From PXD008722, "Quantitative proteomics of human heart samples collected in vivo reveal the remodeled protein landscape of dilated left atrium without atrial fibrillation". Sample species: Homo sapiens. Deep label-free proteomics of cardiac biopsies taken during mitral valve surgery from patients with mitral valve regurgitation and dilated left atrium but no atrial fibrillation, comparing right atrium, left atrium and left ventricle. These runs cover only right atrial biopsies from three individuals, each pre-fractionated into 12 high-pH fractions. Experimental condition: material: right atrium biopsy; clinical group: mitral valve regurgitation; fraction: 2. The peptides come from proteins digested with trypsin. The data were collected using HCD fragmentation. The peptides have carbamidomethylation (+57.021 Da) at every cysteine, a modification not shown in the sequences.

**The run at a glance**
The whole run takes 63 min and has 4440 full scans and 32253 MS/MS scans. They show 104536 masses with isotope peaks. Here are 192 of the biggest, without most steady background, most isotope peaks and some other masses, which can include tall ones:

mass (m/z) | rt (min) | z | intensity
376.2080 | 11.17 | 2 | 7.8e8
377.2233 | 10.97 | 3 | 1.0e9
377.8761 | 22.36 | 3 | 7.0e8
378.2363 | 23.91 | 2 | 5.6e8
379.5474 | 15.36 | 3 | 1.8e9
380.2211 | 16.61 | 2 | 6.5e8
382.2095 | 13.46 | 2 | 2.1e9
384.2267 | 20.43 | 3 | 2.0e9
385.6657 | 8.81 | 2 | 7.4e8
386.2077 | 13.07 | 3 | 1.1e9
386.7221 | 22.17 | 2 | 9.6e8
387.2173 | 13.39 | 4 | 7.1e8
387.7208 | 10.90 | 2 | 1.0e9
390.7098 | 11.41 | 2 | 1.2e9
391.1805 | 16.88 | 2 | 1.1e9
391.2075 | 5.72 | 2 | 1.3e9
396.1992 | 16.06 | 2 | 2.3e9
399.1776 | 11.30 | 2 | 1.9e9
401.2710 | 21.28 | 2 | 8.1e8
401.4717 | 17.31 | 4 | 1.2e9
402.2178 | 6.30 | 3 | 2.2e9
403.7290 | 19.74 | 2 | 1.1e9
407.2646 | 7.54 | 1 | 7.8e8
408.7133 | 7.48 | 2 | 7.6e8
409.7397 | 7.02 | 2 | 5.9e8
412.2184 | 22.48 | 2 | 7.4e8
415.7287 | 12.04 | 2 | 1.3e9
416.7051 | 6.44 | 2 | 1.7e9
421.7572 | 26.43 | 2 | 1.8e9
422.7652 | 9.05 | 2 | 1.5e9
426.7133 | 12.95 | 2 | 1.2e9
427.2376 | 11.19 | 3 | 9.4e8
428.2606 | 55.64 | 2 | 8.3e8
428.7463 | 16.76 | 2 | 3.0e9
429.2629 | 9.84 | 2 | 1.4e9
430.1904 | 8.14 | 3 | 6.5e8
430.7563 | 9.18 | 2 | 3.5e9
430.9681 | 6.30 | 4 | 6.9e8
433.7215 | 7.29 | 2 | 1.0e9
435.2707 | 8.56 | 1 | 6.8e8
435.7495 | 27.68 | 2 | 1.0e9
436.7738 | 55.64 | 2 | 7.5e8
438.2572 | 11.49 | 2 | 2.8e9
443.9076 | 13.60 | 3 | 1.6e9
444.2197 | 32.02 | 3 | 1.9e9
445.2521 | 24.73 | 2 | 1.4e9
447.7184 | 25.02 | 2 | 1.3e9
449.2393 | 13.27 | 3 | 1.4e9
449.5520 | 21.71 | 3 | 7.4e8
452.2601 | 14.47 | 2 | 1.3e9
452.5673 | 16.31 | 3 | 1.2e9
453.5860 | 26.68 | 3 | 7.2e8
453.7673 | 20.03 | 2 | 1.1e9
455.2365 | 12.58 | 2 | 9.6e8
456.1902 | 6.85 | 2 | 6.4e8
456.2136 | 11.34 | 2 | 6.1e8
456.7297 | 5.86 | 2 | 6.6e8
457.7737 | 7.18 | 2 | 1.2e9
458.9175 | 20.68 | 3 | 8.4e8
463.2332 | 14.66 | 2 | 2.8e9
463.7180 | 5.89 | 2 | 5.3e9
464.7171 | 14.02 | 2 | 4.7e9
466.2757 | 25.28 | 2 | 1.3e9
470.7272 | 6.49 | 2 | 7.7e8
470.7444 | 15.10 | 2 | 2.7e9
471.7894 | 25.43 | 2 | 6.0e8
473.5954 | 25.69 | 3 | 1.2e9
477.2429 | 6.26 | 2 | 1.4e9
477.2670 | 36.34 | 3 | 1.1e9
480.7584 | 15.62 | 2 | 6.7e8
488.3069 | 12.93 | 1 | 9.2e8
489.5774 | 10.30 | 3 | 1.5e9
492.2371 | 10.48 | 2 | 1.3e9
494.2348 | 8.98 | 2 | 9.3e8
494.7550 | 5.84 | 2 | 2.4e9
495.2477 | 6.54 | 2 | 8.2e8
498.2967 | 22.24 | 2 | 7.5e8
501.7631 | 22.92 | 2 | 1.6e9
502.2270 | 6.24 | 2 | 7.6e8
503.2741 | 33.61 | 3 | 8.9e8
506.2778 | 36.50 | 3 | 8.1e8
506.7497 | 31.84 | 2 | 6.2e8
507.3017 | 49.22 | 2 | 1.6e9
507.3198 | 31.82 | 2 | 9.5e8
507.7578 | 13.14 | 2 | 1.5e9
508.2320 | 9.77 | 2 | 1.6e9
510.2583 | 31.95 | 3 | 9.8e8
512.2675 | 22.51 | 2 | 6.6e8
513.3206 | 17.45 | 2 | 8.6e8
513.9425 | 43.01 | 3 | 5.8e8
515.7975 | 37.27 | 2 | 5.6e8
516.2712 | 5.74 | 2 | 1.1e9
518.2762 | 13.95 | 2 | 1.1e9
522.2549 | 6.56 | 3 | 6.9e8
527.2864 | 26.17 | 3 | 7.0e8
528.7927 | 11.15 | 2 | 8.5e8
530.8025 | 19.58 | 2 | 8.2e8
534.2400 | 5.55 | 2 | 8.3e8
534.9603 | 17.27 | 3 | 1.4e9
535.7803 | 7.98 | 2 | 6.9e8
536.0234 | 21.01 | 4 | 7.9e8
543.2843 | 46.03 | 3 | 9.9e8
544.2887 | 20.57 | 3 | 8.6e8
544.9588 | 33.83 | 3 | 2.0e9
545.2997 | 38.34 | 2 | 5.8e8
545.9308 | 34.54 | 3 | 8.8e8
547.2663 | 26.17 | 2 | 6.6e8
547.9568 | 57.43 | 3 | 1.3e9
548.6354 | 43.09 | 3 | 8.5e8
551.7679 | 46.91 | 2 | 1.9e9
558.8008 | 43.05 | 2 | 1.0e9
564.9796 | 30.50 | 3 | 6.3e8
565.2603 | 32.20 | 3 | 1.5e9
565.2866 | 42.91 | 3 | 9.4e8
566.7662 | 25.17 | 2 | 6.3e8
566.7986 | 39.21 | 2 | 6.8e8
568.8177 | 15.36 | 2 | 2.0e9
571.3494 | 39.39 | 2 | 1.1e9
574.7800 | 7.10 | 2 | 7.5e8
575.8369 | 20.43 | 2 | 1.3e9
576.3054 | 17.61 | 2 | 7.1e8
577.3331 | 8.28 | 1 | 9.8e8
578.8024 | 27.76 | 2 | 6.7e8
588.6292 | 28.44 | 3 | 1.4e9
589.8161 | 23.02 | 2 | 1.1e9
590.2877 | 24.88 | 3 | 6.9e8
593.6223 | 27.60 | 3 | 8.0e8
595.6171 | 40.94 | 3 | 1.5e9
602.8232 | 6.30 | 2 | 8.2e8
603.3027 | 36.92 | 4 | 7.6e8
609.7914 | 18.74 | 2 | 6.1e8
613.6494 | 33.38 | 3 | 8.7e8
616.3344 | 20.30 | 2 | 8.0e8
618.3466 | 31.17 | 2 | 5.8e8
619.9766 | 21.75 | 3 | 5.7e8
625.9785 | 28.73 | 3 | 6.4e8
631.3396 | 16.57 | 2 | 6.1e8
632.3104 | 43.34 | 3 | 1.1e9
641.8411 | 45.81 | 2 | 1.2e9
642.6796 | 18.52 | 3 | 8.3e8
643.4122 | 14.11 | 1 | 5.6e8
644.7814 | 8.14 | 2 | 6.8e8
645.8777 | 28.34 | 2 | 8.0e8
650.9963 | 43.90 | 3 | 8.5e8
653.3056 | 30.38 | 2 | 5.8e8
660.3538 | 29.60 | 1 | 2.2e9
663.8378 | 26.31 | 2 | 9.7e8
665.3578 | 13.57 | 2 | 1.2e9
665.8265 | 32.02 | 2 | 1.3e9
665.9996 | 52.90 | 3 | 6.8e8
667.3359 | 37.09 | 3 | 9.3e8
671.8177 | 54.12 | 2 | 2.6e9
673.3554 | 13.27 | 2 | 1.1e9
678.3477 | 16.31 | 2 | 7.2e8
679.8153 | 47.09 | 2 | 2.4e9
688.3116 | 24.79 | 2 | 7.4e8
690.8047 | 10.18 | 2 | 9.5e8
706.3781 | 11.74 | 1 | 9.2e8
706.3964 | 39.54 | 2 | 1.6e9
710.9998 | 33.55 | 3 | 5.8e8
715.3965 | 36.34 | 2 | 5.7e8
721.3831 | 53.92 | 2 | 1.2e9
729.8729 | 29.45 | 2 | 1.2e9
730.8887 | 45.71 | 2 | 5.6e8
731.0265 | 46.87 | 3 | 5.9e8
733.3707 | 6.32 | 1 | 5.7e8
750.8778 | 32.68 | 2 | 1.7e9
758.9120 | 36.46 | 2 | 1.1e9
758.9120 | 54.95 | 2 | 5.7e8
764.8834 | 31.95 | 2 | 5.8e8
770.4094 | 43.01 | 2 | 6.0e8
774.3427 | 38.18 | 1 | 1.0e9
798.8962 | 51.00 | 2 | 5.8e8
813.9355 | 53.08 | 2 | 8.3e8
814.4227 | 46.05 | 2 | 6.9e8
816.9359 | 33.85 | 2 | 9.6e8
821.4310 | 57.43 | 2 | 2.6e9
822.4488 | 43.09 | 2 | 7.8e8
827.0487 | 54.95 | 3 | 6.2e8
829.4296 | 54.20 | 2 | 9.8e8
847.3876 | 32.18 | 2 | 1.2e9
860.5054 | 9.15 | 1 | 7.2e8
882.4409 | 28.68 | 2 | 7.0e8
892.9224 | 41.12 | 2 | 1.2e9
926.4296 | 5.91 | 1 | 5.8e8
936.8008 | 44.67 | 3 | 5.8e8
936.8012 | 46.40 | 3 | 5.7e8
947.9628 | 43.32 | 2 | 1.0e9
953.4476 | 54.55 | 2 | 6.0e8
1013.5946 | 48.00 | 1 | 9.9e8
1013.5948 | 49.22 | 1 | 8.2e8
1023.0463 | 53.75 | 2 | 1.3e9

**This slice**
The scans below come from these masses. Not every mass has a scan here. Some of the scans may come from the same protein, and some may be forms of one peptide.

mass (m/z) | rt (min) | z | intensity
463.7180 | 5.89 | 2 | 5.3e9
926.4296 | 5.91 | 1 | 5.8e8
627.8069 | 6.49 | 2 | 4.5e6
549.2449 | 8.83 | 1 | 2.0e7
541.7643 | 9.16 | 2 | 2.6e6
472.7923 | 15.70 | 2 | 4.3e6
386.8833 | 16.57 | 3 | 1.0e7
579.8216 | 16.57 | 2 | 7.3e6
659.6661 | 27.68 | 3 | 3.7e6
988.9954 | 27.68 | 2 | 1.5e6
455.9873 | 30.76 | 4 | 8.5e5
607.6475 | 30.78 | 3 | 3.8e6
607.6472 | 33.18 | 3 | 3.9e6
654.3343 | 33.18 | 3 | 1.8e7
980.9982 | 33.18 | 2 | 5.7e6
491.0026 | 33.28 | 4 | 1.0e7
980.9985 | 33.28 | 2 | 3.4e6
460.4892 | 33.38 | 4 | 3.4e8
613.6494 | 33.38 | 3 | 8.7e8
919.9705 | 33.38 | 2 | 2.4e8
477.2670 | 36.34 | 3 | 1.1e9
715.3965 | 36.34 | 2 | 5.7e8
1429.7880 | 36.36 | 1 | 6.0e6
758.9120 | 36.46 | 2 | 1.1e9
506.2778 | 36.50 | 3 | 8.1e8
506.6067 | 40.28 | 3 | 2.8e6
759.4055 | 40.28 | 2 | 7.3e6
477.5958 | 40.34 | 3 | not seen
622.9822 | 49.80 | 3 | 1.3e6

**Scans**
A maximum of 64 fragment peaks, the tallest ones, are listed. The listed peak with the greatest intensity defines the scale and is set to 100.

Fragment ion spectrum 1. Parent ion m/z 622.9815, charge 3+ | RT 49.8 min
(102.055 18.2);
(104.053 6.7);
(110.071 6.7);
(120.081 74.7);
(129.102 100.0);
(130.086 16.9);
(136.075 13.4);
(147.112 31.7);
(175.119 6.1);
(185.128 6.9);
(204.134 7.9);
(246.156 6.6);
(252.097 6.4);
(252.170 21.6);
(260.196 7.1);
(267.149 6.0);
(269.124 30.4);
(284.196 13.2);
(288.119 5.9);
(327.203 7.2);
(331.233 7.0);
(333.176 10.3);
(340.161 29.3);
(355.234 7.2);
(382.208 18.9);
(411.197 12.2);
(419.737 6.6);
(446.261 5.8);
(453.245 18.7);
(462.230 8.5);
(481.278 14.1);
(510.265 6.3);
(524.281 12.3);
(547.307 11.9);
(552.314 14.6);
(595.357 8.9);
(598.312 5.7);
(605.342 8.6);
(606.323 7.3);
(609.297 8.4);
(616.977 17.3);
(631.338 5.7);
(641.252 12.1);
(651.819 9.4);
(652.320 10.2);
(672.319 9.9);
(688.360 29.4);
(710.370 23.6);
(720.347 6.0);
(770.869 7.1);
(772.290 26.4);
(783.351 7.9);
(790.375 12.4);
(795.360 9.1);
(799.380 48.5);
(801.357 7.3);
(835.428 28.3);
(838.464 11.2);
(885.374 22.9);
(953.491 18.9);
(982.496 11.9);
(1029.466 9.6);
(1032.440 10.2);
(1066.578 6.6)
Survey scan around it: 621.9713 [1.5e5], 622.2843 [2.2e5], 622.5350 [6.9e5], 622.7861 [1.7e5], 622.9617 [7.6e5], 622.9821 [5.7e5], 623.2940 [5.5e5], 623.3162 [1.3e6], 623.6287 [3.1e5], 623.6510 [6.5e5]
ID: (fo)-LKGTEDELDKYSEALK
ID confidence: 0.90
Fragment assignments:
mz,ion
102.055,immonium E
129.102,y_1-H2O
130.086,y_1-NH3
136.075,immonium Y
147.112,y_1
252.170,b_2-H2O
260.196,y_2
288.119,internal GTE
327.203,b_3
331.233,y_3
419.737,y_7 2+
547.307,y_5
598.312,y_10 2+
616.977,parent-H2O 3+
651.819,b_11-H2O 2+
652.320,b_11-H2O 2+ isotope
672.319,b_6
710.370,y_6
720.347,y_12 2+
770.869,y_13 2+
783.351,b_7-H2O
790.375,y_14-H2O 2+
795.360,b_14-H2O 2+
799.380,y_14 2+
801.357,b_7
838.464,y_7
953.491,y_8
1029.466,b_9
1066.578,y_9

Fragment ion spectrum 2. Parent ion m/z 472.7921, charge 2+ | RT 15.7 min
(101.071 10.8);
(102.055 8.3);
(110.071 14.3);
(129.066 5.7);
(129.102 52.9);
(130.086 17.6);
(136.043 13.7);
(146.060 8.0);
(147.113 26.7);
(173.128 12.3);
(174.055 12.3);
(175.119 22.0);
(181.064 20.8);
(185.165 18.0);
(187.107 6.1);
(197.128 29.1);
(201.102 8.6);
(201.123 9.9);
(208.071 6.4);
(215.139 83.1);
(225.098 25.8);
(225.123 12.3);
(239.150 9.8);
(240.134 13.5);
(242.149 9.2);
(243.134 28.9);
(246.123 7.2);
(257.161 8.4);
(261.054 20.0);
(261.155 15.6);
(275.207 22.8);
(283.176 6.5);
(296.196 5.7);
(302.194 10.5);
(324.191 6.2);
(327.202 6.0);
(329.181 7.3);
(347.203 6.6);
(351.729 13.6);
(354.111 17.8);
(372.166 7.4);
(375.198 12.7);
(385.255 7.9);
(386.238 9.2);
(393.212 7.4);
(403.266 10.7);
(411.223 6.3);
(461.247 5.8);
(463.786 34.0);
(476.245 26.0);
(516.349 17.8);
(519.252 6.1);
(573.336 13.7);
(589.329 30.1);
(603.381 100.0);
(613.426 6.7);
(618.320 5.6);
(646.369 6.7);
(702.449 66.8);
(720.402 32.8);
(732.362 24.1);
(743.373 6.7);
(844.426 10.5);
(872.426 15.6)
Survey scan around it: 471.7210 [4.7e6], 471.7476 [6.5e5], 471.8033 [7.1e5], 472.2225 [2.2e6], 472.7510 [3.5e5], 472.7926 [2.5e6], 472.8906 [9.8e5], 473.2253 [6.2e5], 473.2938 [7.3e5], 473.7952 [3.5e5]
ID: ELVSLQKK
ID confidence: 0.99
Fragment assignments:
mz,ion
101.071,immonium Q
102.055,a_1
129.102,y_1-H2O
130.086,y_1-NH3
147.113,y_1
173.128,internal SL-CO
187.107,internal VS
201.123,internal SL
215.139,a_2
225.123,b_2-H2O
242.149,internal LQ
243.134,b_2
257.161,internal QK
275.207,y_2
302.194,y_5 2+
324.191,b_3-H2O
329.181,internal SLQ
351.729,y_6 2+
385.255,y_3-H2O
386.238,y_3-NH3
403.266,y_3
411.223,b_4-H2O
463.786,parent-H2O 2+
516.349,y_4
603.381,y_5
702.449,y_6

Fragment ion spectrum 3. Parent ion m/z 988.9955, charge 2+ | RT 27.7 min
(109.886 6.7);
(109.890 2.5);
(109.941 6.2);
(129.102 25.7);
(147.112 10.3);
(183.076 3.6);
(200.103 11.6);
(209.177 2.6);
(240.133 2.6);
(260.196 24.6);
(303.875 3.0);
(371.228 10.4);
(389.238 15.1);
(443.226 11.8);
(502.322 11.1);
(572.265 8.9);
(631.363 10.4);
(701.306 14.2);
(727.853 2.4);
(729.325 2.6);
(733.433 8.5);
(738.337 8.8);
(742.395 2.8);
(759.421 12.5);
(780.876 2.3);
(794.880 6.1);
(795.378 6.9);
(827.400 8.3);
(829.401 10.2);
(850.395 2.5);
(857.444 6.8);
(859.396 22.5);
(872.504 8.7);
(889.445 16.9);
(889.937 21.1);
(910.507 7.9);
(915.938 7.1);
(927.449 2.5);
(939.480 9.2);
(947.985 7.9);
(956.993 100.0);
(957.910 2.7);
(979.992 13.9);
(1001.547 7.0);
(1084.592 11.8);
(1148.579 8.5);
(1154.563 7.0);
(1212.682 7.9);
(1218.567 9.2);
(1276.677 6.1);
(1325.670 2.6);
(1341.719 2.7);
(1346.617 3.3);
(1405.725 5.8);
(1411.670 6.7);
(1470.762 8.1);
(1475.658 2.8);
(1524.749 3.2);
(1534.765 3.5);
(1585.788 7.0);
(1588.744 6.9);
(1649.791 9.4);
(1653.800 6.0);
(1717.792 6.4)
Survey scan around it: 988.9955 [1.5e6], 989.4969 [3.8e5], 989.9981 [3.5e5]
ID: AQKDEEKM(ox)EIQEIQ(deam)LK
ID confidence: 0.99
Fragment assignments:
mz,ion
129.102,y_1-H2O
147.112,y_1
183.076,b_2-NH3
200.103,b_2
260.196,y_2
371.228,y_3-H2O
389.238,y_3
443.226,b_4
502.322,y_4
572.265,b_5
631.363,y_5
701.306,b_6
729.325,b_12-H2O 2+
738.337,b_12 2+
742.395,y_6-NH3
759.421,y_6
794.880,b_13 2+
795.378,b_13 2+ isotope
829.401,b_7
850.395,b_14-H2O 2+
857.444,y_14-CH4SO 2+
859.396,b_14 2+
872.504,y_7
889.445,y_14 2+
915.938,b_15 2+
956.993,parent-CH4SO 2+
979.992,parent-H2O 2+
1001.547,y_8
1084.592,y_9-CH4SO
1148.579,y_9
1154.563,b_10-CH4SO
1212.682,y_10-CH4SO
1218.567,b_10
1276.677,y_10
1341.719,y_11-CH4SO
1346.617,b_11
1405.725,y_11
1411.670,b_12-CH4SO
1470.762,y_12-CH4SO
1475.658,b_12
1524.749,b_13-CH4SO
1534.765,y_12
1585.788,y_13-CH4SO
1588.744,b_13
1649.791,y_13
1653.800,b_14-CH4SO
1717.792,b_14

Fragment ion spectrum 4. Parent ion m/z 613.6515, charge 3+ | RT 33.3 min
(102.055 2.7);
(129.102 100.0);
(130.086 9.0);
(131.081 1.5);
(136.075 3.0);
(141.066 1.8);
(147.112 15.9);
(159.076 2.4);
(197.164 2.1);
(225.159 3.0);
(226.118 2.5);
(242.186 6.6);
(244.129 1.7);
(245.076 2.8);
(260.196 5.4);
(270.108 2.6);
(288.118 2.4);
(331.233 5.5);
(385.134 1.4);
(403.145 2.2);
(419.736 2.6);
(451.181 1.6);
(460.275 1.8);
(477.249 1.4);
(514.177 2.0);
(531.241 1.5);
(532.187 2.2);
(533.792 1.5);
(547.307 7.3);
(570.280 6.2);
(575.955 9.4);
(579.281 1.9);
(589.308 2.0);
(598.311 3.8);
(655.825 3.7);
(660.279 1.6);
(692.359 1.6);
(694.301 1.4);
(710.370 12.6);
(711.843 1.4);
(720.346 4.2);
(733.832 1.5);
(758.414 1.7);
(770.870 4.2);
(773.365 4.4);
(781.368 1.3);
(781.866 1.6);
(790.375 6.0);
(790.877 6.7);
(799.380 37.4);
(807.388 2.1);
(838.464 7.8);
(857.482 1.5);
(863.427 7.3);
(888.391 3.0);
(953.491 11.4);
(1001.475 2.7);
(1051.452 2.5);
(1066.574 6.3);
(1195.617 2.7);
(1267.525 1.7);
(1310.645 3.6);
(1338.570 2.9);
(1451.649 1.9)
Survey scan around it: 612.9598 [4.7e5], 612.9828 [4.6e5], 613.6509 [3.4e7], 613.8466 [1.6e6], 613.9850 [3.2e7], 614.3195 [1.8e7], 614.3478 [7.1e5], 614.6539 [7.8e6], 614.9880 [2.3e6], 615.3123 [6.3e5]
Against scan 1, the neutral mass is about 27.99 Da lighter. The peaks in common include scan 1's y_7, y_7 2+, y_8, y_9, y_10 2+, y_12 2+, y_13 2+ and y_14 2+. Shifted by that mass: scan 1's b_7 to 773.365, b_9 to 1001.475.
ID: LKGTEDELDKYSEALK
ID confidence: 0.99
Fragment assignments:
mz,ion
102.055,immonium E
129.102,y_1-H2O
130.086,y_1-NH3
131.081,internal GT-CO
136.075,immonium Y
141.066,internal GT-H2O
147.112,y_1
159.076,internal GT
225.159,b_2-NH3
242.186,b_2
244.129,internal DK
245.076,internal ED
260.196,y_2
270.108,internal GTE-H2O
288.118,internal GTE
331.233,y_3
403.145,internal GTED
419.736,y_7 2+
451.181,internal YSEA
460.275,y_4
477.249,y_8 2+
533.792,y_9 2+
547.307,y_5
575.955,y_15 3+
589.308,y_10-H2O 2+
598.311,y_10 2+
655.825,y_11 2+
692.359,y_6-H2O
710.370,y_6
720.346,y_12 2+
770.870,y_13 2+
773.365,b_7
781.368,b_14-H2O 2+
781.866,b_14-NH3 2+
790.375,b_14 2+
790.877,b_14 2+ isotope
799.380,y_14 2+
838.464,y_7
863.427,y_15 2+
953.491,y_8
1001.475,b_9
1066.574,y_9
1195.617,y_10
1310.645,y_11

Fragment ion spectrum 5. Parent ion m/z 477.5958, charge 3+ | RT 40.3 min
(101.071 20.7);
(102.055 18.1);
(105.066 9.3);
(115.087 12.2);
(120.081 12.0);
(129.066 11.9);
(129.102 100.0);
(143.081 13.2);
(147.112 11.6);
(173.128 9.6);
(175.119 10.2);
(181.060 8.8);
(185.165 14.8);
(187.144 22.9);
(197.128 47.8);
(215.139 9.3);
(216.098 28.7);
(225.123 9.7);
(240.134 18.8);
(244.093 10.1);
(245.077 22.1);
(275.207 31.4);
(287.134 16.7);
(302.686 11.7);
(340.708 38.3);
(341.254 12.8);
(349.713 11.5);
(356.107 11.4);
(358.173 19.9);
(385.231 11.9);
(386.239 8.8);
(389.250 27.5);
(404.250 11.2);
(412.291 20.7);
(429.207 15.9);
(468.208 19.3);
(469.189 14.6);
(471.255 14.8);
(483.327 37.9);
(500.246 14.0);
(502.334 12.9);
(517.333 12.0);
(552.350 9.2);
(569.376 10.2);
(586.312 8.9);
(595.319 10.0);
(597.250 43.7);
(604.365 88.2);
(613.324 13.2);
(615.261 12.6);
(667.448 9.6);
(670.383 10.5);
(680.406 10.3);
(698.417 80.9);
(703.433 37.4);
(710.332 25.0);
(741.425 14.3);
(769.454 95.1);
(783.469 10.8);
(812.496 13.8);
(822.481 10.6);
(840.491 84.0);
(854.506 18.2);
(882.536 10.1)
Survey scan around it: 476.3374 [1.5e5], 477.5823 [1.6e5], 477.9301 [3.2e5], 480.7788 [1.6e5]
ID: QLEDELVSLQ(deam)KK
ID confidence: 0.99
Fragment assignments:
mz,ion
101.071,a_1
102.055,immonium E
129.102,y_1-H2O
147.112,y_1
225.123,b_2-NH3
275.207,y_2
302.686,y_5 2+
386.239,y_3-H2O
404.250,y_3
468.208,b_4-H2O
469.189,b_4-NH3
517.333,y_4
586.312,y_10-H2O 2+
595.319,y_10 2+
597.250,b_5-H2O
604.365,y_5
615.261,b_5
703.433,y_6
710.332,b_6-H2O

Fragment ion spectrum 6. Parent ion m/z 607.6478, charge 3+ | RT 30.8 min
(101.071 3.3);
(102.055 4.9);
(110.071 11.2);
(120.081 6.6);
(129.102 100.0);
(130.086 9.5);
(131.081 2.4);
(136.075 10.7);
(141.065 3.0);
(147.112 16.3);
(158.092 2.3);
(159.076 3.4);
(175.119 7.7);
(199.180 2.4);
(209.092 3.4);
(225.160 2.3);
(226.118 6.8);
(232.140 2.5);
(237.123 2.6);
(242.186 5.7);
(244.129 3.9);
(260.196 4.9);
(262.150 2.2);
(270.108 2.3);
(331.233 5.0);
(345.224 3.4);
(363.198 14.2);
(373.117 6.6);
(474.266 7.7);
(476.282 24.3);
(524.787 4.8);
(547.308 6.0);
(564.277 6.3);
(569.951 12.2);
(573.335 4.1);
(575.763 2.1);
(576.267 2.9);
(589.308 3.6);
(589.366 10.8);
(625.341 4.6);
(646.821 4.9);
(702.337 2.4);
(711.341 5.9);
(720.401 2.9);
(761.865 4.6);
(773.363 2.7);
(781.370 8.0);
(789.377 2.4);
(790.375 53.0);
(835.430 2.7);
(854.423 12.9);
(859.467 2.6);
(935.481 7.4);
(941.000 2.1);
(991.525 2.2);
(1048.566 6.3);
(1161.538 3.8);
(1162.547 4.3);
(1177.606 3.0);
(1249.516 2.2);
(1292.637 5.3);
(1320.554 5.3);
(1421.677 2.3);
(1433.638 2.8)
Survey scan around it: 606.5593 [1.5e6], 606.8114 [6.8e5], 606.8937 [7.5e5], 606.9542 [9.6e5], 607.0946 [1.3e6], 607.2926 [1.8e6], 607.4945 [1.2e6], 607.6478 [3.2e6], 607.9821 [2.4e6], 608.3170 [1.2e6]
Against scan 4, this peptide measures about 18.01 Da lighter. The peaks in common include that scan's b_2, b_7, y_1, y_2, y_3 and y_5. Shifted by that mass, divided by the ion's charge: that scan's b_14 2+ to 781.370, y_8 to 935.481, y_9 to 1048.566, y_9 2+ to 524.787, y_10 to 1177.606.
ID: LKGTEDELD(-h2o)KYSEALK
ID confidence: 0.85
Fragment assignments:
mz,ion
102.055,immonium E
129.102,y_1-H2O
130.086,y_1-NH3
136.075,immonium Y
147.112,y_1
225.160,b_2-NH3
242.186,b_2
260.196,y_2
331.233,y_3
524.787,y_9 2+
547.308,y_5
569.951,y_15 3+
589.308,y_10 2+
646.821,y_11 2+
702.337,y_12-H2O 2+
711.341,y_12 2+
761.865,y_13 2+
773.363,b_7
781.370,b_14 2+
790.375,y_14 2+
854.423,y_15 2+
935.481,y_8
1048.566,y_9
1177.606,y_10
1292.637,y_11
1421.677,y_12

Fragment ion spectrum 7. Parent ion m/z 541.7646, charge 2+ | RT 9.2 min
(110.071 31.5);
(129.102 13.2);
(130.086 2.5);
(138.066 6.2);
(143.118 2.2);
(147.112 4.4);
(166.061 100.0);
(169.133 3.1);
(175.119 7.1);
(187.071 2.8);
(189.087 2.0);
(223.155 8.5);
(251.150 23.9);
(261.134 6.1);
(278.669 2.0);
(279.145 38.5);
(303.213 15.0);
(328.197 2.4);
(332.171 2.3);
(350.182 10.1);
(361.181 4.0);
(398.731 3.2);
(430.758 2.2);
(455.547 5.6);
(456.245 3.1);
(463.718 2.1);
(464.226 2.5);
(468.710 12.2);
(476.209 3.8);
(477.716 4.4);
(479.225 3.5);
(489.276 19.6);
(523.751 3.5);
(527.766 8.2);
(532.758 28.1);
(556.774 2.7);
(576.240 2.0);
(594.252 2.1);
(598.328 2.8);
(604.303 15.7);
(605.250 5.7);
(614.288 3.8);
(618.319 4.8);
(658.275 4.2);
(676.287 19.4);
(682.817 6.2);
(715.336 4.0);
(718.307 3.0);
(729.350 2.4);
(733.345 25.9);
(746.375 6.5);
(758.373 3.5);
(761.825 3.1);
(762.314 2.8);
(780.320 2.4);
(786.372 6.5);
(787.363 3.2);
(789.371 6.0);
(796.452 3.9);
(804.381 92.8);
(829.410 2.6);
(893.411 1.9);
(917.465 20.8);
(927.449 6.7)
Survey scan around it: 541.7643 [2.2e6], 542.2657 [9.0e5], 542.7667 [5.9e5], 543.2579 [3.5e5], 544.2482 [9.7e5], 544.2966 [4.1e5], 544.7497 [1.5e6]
ID: (fo)-HIAEDADRK
ID confidence: 0.85
Fragment assignments:
mz,ion
110.071,immonium H
129.102,y_1-H2O
130.086,y_1-NH3
138.066,a_1
147.112,y_1
166.061,b_1
187.071,internal DA
251.150,a_2
261.134,b_2-H2O
279.145,b_2
303.213,y_2
332.171,b_3-H2O
350.182,b_3
468.710,b_8 2+
479.225,b_4
489.276,y_4
532.758,parent-H2O 2+
576.240,b_5-H2O
594.252,b_5
604.303,y_5
715.336,y_6-H2O
733.345,y_6
780.320,b_7
786.372,y_7-H2O
787.363,y_7-NH3
804.381,y_7
917.465,y_8

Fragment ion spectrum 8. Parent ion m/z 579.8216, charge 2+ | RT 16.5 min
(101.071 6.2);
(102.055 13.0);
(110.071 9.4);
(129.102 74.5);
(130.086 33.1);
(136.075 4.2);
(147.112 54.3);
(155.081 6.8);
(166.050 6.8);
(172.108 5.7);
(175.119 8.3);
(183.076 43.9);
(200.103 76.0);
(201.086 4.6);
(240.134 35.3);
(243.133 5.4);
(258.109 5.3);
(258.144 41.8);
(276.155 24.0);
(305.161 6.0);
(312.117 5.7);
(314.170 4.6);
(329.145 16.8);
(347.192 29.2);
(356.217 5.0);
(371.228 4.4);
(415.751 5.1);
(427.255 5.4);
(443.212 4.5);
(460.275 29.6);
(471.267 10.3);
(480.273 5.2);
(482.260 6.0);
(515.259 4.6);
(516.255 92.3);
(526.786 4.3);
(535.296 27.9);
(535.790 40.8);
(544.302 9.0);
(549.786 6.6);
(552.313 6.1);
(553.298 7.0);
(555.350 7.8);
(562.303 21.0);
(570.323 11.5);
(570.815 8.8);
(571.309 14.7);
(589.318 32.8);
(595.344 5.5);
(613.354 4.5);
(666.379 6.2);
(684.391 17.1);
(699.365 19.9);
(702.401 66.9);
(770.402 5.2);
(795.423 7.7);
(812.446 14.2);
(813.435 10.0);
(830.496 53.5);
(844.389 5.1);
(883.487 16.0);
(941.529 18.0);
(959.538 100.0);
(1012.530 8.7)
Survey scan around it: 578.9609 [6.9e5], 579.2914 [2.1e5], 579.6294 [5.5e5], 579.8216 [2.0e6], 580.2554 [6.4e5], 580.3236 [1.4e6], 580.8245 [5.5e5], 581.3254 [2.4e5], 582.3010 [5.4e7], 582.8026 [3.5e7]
ID: AQEKLELAEK
ID confidence: 0.99
Fragment assignments:
mz,ion
101.071,immonium Q
102.055,immonium E
129.102,y_1-H2O
130.086,y_1-NH3
147.112,y_1
172.108,a_2
183.076,b_2-NH3
200.103,b_2
201.086,internal AE
243.133,internal LE
258.109,internal QE
258.144,y_2-H2O
276.155,y_2
312.117,b_3-NH3
314.170,internal ELA
329.145,b_3
347.192,y_3
356.217,internal LEL
371.228,internal EKL
415.751,y_7 2+
427.255,internal LELA
443.212,internal ELAE
460.275,y_4
471.267,y_8-H2O 2+
480.273,y_8 2+
535.296,y_9-H2O 2+
535.790,y_9-NH3 2+
544.302,y_9 2+
552.313,b_5-H2O
553.298,b_5-NH3
570.323,b_5
570.815,parent-H2O 2+
571.309,parent-NH3 2+
589.318,y_5
684.391,y_6-H2O
699.365,b_6
702.401,y_6
795.423,b_7-NH3
812.446,b_7
830.496,y_7
883.487,b_8
941.529,y_8-H2O
959.538,y_8
1012.530,b_9

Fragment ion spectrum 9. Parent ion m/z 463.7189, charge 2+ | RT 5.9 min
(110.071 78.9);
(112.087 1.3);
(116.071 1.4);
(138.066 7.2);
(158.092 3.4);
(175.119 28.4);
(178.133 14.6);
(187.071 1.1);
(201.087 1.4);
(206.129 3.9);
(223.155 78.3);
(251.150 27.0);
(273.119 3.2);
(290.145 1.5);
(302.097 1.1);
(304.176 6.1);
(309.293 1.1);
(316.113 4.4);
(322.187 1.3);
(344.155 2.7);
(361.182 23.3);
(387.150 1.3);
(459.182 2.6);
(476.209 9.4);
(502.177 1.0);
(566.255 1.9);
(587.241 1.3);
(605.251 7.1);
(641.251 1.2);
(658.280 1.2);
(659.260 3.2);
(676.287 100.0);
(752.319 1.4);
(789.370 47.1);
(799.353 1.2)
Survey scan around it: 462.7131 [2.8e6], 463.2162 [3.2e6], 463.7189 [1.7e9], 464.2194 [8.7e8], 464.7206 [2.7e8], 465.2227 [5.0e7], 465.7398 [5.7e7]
ID: HIAEDADR
ID confidence: 0.99
Fragment assignments:
mz,ion
110.071,immonium H
112.087,immonium R-NH3
158.092,y_1-NH3
175.119,y_1
187.071,internal DA
201.087,internal AE
223.155,a_2
251.150,b_2
273.119,y_2-NH3
290.145,y_2
302.097,internal DAD
304.176,b_3-H2O
316.113,internal AED
322.187,b_3
344.155,y_3-NH3
361.182,y_3
387.150,internal AEDA
459.182,y_4-NH3
476.209,y_4
566.255,b_5
587.241,y_5-H2O
605.251,y_5
658.280,y_6-H2O
659.260,y_6-NH3
676.287,y_6
752.319,b_7
789.370,y_7

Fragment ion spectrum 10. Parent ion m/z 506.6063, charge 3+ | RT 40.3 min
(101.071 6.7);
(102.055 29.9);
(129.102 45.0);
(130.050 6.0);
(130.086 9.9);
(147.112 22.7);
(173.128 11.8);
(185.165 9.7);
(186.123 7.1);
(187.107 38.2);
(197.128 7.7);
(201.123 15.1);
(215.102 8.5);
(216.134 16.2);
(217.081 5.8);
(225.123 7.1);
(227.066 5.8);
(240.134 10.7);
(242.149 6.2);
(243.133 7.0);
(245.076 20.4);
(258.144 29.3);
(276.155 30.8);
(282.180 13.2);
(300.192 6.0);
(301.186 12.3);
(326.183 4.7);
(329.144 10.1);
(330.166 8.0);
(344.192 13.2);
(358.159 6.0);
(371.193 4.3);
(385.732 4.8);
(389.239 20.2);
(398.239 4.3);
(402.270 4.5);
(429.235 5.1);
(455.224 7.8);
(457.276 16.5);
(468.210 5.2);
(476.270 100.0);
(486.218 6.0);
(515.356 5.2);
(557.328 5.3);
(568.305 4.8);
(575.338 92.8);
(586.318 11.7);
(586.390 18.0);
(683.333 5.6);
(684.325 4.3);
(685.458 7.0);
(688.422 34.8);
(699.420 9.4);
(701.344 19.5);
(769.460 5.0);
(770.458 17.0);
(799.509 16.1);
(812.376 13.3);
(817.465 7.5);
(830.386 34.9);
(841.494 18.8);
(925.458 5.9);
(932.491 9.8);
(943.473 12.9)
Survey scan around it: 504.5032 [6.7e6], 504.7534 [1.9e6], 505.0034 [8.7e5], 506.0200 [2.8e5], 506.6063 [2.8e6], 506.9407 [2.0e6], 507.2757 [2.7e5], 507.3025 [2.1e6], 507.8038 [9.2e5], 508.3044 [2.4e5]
ID: SKQLEDELVSLQ(deam)K
ID confidence: 0.99
Fragment assignments:
mz,ion
101.071,immonium Q
102.055,immonium E
129.102,y_1-H2O
130.086,y_1-NH3
147.112,y_1
173.128,internal SL-CO
187.107,internal VS
201.123,internal SL
216.134,b_2
217.081,internal ED-CO
225.123,internal LE-H2O
227.066,internal ED-H2O
242.149,internal QL
243.133,internal LE
245.076,internal ED
258.144,y_2-H2O
276.155,y_2
282.180,internal LVS-H2O
300.192,internal LVS
326.183,b_3-H2O
330.166,internal SLQ(deam)
344.192,b_3
358.159,internal LED
371.193,internal QLE
389.239,y_3
429.235,internal ELVS
457.276,b_4
476.270,y_4
486.218,internal QLED
557.328,y_5-H2O
568.305,b_5-H2O
575.338,y_5
586.318,b_5
683.333,b_6-H2O
688.422,y_6
701.344,b_6
812.376,b_7-H2O
817.465,y_7
830.386,b_7
925.458,b_8-H2O
932.491,y_8
943.473,b_8

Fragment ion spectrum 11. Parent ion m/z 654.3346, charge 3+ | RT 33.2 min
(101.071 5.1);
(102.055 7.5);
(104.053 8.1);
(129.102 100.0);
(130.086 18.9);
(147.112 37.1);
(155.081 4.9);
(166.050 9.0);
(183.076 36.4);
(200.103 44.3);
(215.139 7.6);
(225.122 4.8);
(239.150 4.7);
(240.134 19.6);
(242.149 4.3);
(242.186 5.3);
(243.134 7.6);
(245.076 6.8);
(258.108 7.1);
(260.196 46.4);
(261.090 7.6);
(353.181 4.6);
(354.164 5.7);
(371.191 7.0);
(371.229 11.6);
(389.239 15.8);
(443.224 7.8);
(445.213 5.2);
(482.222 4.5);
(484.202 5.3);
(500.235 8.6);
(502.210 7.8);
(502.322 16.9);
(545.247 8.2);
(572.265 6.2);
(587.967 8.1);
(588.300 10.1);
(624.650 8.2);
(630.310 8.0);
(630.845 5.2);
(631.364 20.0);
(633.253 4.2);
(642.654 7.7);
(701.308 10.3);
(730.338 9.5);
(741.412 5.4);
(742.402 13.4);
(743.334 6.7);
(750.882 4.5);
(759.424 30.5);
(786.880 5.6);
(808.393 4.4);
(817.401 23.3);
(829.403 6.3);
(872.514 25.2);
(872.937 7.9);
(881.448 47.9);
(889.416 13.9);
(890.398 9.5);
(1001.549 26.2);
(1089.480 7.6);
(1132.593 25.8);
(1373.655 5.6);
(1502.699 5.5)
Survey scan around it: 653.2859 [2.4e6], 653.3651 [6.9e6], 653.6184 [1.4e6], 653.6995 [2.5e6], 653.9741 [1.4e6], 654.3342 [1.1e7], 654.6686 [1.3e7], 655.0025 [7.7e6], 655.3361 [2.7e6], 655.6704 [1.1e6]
Relative to scan 3, the neutral mass is about 15.99 Da lighter. Shared peaks include that scan's y_1, y_2, y_3, y_4, y_5, y_6, y_7 and y_8. Shifted by that mass, divided by the ion's charge: scan 3's b_12 2+ to 730.338, b_13 2+ to 786.880, y_9 to 1132.593, y_14 2+ to 881.448.
ID: AQKDEEKMEIQEIQ(deam)LK
ID confidence: 0.99
Fragment assignments:
mz,ion
101.071,immonium Q
102.055,immonium E
104.053,immonium M
129.102,y_1-H2O
130.086,y_1-NH3
147.112,y_1
183.076,b_2-NH3
200.103,b_2
215.139,internal EI-CO
225.122,internal EI-H2O
242.149,internal IQ
242.186,y_2-H2O
243.134,internal EI
245.076,internal DE
258.108,internal QE
260.196,y_2
261.090,internal ME
353.181,internal EIQ-H2O
371.191,internal EIQ
371.229,y_3-H2O
389.239,y_3
443.224,b_4
500.235,internal EIQE
502.210,internal KDEE
502.322,y_4
545.247,b_9 2+
572.265,b_5
587.967,y_14 3+
588.300,y_14 3+ isotope
630.845,y_10 2+
631.364,y_5
701.308,b_6
730.338,b_12 2+
741.412,y_6-H2O
742.402,y_6-NH3
750.882,y_12-H2O 2+
759.424,y_6
786.880,b_13 2+
808.393,y_13-H2O 2+
817.401,y_13 2+
829.403,b_7
872.514,y_7
872.937,y_14-NH3 2+
881.448,y_14 2+
1001.549,y_8
1089.480,b_9
1132.593,y_9

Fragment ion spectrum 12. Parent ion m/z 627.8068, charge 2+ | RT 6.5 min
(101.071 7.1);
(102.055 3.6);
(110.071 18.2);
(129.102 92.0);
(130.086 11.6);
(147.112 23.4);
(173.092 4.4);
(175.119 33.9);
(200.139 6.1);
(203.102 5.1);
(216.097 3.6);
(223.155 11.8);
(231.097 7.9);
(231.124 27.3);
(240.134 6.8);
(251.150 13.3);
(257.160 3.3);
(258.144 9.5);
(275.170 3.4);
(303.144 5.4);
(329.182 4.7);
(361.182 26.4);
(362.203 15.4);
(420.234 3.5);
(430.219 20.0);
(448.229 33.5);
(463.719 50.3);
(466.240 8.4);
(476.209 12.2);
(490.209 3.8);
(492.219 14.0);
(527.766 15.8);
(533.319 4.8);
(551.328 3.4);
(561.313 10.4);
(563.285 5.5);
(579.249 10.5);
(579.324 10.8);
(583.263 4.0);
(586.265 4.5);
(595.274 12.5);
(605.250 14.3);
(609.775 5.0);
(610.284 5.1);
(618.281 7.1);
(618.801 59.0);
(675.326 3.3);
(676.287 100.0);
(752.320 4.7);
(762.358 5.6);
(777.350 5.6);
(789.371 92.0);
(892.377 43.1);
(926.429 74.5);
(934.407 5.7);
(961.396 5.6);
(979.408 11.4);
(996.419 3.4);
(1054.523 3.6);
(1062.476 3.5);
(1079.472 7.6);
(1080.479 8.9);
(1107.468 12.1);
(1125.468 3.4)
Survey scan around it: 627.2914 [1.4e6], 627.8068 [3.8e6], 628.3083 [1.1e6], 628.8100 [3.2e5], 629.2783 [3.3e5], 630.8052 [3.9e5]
Relative to scan 9, the neutral mass is about 328.18 Da heavier. The peaks in common include scan 9's y_1, y_3, y_4, y_5, y_6 and y_7. Shifted by that mass: that scan's b_2 to 579.324 (b_5 here).
ID: EAKHIAEDADR
ID confidence: 0.99
Fragment assignments:
mz,ion
102.055,a_1
110.071,immonium H
173.092,a_2
175.119,y_1
200.139,internal AK
223.155,internal HI-CO
251.150,internal HI
329.182,b_3
361.182,y_3
448.229,b_4-H2O
463.719,y_8 2+
466.240,b_4
476.209,y_4
527.766,y_9 2+
551.328,a_5
561.313,b_5-H2O
563.285,y_10 2+
579.324,b_5
605.250,y_5
618.801,parent-H2O 2+
676.287,y_6
789.371,y_7
926.429,y_8
1054.523,y_9
1062.476,b_10-H2O

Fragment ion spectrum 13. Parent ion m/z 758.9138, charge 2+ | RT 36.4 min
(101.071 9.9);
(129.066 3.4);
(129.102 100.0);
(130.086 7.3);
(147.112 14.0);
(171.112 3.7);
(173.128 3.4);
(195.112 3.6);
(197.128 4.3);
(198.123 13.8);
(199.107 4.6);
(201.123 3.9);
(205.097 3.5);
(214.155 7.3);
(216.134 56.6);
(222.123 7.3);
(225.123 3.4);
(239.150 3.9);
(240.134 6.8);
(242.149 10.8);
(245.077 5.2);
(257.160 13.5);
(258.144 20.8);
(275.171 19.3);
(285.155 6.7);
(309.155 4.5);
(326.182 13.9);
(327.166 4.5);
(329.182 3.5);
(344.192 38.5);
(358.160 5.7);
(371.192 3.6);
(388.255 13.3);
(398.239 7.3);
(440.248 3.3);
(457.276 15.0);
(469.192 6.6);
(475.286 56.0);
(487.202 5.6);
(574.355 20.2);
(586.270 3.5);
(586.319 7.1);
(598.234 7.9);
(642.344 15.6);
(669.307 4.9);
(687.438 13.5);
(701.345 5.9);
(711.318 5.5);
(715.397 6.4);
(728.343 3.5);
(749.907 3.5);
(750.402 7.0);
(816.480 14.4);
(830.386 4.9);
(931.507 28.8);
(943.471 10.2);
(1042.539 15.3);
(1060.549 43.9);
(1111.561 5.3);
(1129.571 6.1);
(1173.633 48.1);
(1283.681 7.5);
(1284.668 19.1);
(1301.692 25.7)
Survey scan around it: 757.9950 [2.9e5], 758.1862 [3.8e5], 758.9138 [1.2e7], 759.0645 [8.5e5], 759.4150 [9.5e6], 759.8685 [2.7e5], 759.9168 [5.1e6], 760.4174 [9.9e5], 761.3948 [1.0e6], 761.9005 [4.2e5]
Compared with scan 10, this peptide measures about 0.98 Da lighter. The peaks in common include that scan's b_2, b_3, b_4, b_5, b_6, b_7, b_8 and y_1. Shifted by that mass: scan 10's y_2 to 275.171, y_3 to 388.255, y_4 to 475.286, y_5 to 574.355, y_6 to 687.438.
ID: SKQLEDELVSLQK
ID confidence: 0.99
Fragment assignments:
mz,ion
101.071,immonium Q
129.102,y_1-H2O
130.086,y_1-NH3
147.112,y_1
173.128,internal SL-CO
198.123,b_2-H2O
199.107,b_2-NH3
201.123,internal SL
214.155,internal QL-CO
216.134,b_2
242.149,internal QL
245.077,internal ED
257.160,y_2-H2O
258.144,y_2-NH3
275.171,y_2
326.182,b_3-H2O
327.166,b_3-NH3
329.182,internal SLQ
344.192,b_3
358.160,internal LED
371.192,internal QLE
388.255,y_3
440.248,b_4-NH3
457.276,b_4
475.286,y_4
487.202,internal LEDE
574.355,y_5
586.319,b_5
642.344,y_11-H2O 2+
687.438,y_6
701.345,b_6
715.397,y_12 2+
749.907,parent-H2O 2+
750.402,parent-NH3 2+
816.480,y_7
830.386,b_7
931.507,y_8
943.471,b_8
1042.539,b_9
1060.549,y_9
1111.561,b_10-H2O
1129.571,b_10
1173.633,y_10
1283.681,y_11-H2O
1284.668,y_11-NH3
1301.692,y_11

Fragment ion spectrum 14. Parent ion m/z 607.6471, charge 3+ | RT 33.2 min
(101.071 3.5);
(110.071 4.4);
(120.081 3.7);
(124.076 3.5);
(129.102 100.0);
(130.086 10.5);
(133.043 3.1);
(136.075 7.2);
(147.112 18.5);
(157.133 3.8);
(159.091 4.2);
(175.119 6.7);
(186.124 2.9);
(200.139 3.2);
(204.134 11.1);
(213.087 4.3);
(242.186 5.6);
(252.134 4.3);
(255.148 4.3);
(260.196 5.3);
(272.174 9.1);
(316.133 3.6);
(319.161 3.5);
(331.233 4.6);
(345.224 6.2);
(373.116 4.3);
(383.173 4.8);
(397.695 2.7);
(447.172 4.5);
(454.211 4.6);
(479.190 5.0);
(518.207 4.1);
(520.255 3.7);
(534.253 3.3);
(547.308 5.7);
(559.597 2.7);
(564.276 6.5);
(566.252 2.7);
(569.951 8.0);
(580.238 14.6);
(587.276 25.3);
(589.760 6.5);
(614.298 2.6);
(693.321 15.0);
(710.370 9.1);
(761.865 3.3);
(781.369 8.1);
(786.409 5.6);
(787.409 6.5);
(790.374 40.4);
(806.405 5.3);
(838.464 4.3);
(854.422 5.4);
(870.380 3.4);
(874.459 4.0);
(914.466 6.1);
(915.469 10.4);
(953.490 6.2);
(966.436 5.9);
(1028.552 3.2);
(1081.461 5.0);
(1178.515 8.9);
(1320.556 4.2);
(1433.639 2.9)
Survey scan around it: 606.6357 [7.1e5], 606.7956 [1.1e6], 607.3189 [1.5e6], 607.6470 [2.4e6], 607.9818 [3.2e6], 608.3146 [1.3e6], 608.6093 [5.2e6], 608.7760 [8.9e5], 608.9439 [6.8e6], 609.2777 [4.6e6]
Same precursor as scan 6, but 2 min later. A modification may sit on another residue here, which would move the fragments between the two sites. Shared peaks include that scan's y_1, y_2, y_3, y_5, y_13 2+, y_14 2+, y_15 2+ and y_15 3+.
ID: LKGTED(-h2o)ELDKYSEALK
ID confidence: 0.50
Other possibilities: LKGT(-h2o)EDELDKYSEALK (prob. 0.15); LKGTEDE(-h2o)LDKYSEALK (prob. 0.10); LKGTE(-h2o)DELDKYSEALK (prob. 0.10)
The fragments leave the site open.
Fragment assignments, taking the likeliest candidate:
mz,ion
129.102,y_1-H2O
130.086,y_1-NH3
136.075,immonium Y
147.112,y_1
242.186,b_2
260.196,y_2
331.233,y_3
547.308,y_5
569.951,y_15 3+
710.370,y_6
761.865,y_13 2+
781.369,b_14 2+
790.374,y_14 2+
838.464,y_7
854.422,y_15 2+
953.490,y_8
966.436,b_9-NH3

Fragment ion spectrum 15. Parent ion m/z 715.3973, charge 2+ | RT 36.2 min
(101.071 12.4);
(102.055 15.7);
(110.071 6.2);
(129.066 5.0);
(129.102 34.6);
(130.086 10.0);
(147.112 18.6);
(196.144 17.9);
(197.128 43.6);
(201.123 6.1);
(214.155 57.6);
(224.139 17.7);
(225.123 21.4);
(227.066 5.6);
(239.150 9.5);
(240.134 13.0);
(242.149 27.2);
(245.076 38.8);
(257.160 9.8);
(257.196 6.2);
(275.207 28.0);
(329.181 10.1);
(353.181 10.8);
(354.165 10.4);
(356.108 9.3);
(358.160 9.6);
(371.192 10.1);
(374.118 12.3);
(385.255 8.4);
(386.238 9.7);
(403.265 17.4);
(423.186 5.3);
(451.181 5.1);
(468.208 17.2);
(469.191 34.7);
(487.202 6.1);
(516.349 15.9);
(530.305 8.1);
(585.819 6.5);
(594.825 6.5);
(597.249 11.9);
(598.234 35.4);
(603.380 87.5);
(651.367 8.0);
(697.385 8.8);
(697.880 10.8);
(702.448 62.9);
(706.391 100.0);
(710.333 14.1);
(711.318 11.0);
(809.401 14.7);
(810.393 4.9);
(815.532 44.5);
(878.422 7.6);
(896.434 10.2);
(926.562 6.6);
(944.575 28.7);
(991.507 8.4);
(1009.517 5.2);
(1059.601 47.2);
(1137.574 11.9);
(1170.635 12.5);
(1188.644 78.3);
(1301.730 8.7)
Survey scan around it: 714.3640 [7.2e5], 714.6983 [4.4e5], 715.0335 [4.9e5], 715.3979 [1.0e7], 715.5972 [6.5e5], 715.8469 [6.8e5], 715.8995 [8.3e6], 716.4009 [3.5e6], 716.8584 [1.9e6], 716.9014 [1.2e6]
Relative to scan 5, this peptide measures about 0.99 Da lighter. Recurring here: scan 5's y_1 and y_2. Shifted by that mass, divided by the ion's charge: that scan's y_3 to 403.265, y_4 to 516.349, y_5 to 603.380, y_6 to 702.448, y_10 2+ to 594.825.
ID: QLEDELVSLQKK
ID confidence: 0.99
Fragment assignments:
mz,ion
101.071,a_1
102.055,immonium E
129.102,y_1-H2O
130.086,y_1-NH3
147.112,y_1
201.123,internal SL
214.155,a_2
224.139,b_2-H2O
225.123,b_2-NH3
227.066,internal ED-H2O
242.149,b_2
245.076,internal ED
257.160,internal QK
257.196,y_2-H2O
275.207,y_2
329.181,internal SLQ
353.181,b_3-H2O
354.165,b_3-NH3
356.108,internal EDE-H2O
358.160,internal LED
371.192,b_3
374.118,internal EDE
385.255,y_3-H2O
386.238,y_3-NH3
403.265,y_3
468.208,b_4-H2O
469.191,b_4-NH3
487.202,internal LEDE
516.349,y_4
530.305,y_9 2+
585.819,y_10-H2O 2+
594.825,y_10 2+
597.249,b_5-H2O
598.234,b_5-NH3
603.380,y_5
651.367,y_11 2+
702.448,y_6
706.391,parent-H2O 2+
710.333,b_6-H2O
711.318,b_6-NH3
809.401,b_7-H2O
810.393,b_7-NH3
815.532,y_7
896.434,b_8-H2O
926.562,y_8-H2O
944.575,y_8
1009.517,b_9-H2O
1059.601,y_9
1137.574,b_10-H2O
1170.635,y_10-H2O
1188.644,y_10
1301.730,y_11

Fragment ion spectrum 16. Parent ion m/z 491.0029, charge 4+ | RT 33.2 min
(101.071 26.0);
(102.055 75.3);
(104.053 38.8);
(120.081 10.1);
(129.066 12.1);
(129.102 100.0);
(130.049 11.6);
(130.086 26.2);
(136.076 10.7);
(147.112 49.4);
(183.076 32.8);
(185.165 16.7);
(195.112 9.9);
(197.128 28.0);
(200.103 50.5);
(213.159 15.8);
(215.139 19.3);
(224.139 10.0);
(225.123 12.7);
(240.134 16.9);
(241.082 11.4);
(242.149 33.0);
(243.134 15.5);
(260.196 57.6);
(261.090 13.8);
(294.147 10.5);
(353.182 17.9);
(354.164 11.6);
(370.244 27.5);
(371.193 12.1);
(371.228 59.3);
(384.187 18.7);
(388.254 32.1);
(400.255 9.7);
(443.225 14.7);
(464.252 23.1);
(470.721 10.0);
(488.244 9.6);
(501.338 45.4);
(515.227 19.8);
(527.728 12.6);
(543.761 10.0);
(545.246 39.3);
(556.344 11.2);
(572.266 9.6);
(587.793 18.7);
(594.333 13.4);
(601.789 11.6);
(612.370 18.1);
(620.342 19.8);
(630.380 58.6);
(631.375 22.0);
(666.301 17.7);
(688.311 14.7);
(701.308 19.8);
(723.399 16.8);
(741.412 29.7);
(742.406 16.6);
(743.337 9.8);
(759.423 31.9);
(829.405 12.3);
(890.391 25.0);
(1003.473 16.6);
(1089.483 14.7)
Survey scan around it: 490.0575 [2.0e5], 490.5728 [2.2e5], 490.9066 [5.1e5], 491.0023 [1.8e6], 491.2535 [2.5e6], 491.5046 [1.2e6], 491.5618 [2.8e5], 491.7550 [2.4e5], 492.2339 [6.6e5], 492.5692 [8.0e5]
Same neutral mass as scan 11, in a different charge state and at about the same time. A modification may sit on another residue here, which would move the fragments between the two sites. Recurring here: that scan's b_5, b_6, b_7, b_9, b_9 2+, y_1, y_2 and y_6.
ID: AQKDEEKMEIQ(deam)EIQLK
ID confidence: 0.99
Fragment assignments:
mz,ion
101.071,immonium Q
102.055,immonium E
104.053,immonium M
129.102,y_1-H2O
130.086,y_1-NH3
147.112,y_1
183.076,b_2-NH3
200.103,b_2
215.139,internal EI-CO
225.123,internal EI-H2O
242.149,internal IQ
243.134,internal EI
260.196,y_2
261.090,internal ME
353.182,internal EIQ-H2O
370.244,y_3-H2O
371.193,internal EIQ
371.228,y_3-NH3
388.254,y_3
443.225,b_4
501.338,y_4
545.246,b_9 2+
572.266,b_5
601.789,b_10 2+
612.370,y_5-H2O
630.380,y_5
701.308,b_6
741.412,y_6-H2O
759.423,y_6
829.405,b_7
1089.483,b_9

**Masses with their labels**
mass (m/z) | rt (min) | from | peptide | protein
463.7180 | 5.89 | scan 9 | HIAEDADR | TPM1
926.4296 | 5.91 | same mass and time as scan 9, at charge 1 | HIAEDADR | TPM1
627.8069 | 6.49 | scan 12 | EAKHIAEDADR | TPM1
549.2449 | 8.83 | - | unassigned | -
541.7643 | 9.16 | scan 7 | (fo)-HIAEDADRK | TPM1
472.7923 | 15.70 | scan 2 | ELVSLQKK | TPM1
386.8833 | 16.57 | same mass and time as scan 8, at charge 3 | AQEKLELAEK | TPM1 (or a close relative)
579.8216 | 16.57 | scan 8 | AQEKLELAEK | TPM1 (or a close relative)
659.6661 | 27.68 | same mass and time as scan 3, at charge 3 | AQKDEEKM(ox)EIQEIQ(deam)LK | TPM1
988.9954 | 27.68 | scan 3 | AQKDEEKM(ox)EIQEIQ(deam)LK | TPM1
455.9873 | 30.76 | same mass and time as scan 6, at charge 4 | LKGTEDELD(-h2o)KYSEALK | TPM1 (or a close relative)
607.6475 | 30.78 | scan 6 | LKGTEDELD(-h2o)KYSEALK | TPM1 (or a close relative)
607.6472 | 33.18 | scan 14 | LKGTED(-h2o)ELDKYSEALK (site uncertain) | TPM1 (or a close relative)
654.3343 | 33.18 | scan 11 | AQKDEEKMEIQEIQ(deam)LK | TPM1
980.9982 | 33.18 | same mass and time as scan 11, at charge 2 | AQKDEEKMEIQEIQ(deam)LK | TPM1
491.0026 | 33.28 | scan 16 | AQKDEEKMEIQ(deam)EIQLK | TPM1
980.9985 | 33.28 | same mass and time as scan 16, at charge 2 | AQKDEEKMEIQ(deam)EIQLK | TPM1
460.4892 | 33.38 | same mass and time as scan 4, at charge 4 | LKGTEDELDKYSEALK | TPM1 (or a close relative)
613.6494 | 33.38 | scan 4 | LKGTEDELDKYSEALK | TPM1 (or a close relative)
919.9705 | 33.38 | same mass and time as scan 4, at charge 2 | LKGTEDELDKYSEALK | TPM1 (or a close relative)
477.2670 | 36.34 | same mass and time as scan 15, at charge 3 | QLEDELVSLQKK | TPM1
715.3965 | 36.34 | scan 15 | QLEDELVSLQKK | TPM1
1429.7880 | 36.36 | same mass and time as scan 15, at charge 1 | QLEDELVSLQKK | TPM1
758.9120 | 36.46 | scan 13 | SKQLEDELVSLQK | TPM1
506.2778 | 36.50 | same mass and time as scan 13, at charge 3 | SKQLEDELVSLQK | TPM1
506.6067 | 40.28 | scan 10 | SKQLEDELVSLQ(deam)K | TPM1
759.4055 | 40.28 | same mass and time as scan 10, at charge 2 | SKQLEDELVSLQ(deam)K | TPM1
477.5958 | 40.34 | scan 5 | QLEDELVSLQ(deam)KK | TPM1
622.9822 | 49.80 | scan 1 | (fo)-LKGTEDELDKYSEALK | TPM1 (or a close relative)

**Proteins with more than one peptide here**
- Scans 1, 2, 3, 4, 5, 6, 7, 8, 9, 10, 11, 12, 13, 14, 15 and 16: 9 peptides of Tropomyosin alpha-1 chain (TPM1, P09493). These scans cover residues 36-65, 67-76 and 134-161 of its 284 residues. 2 of the peptides could also come from a close relative.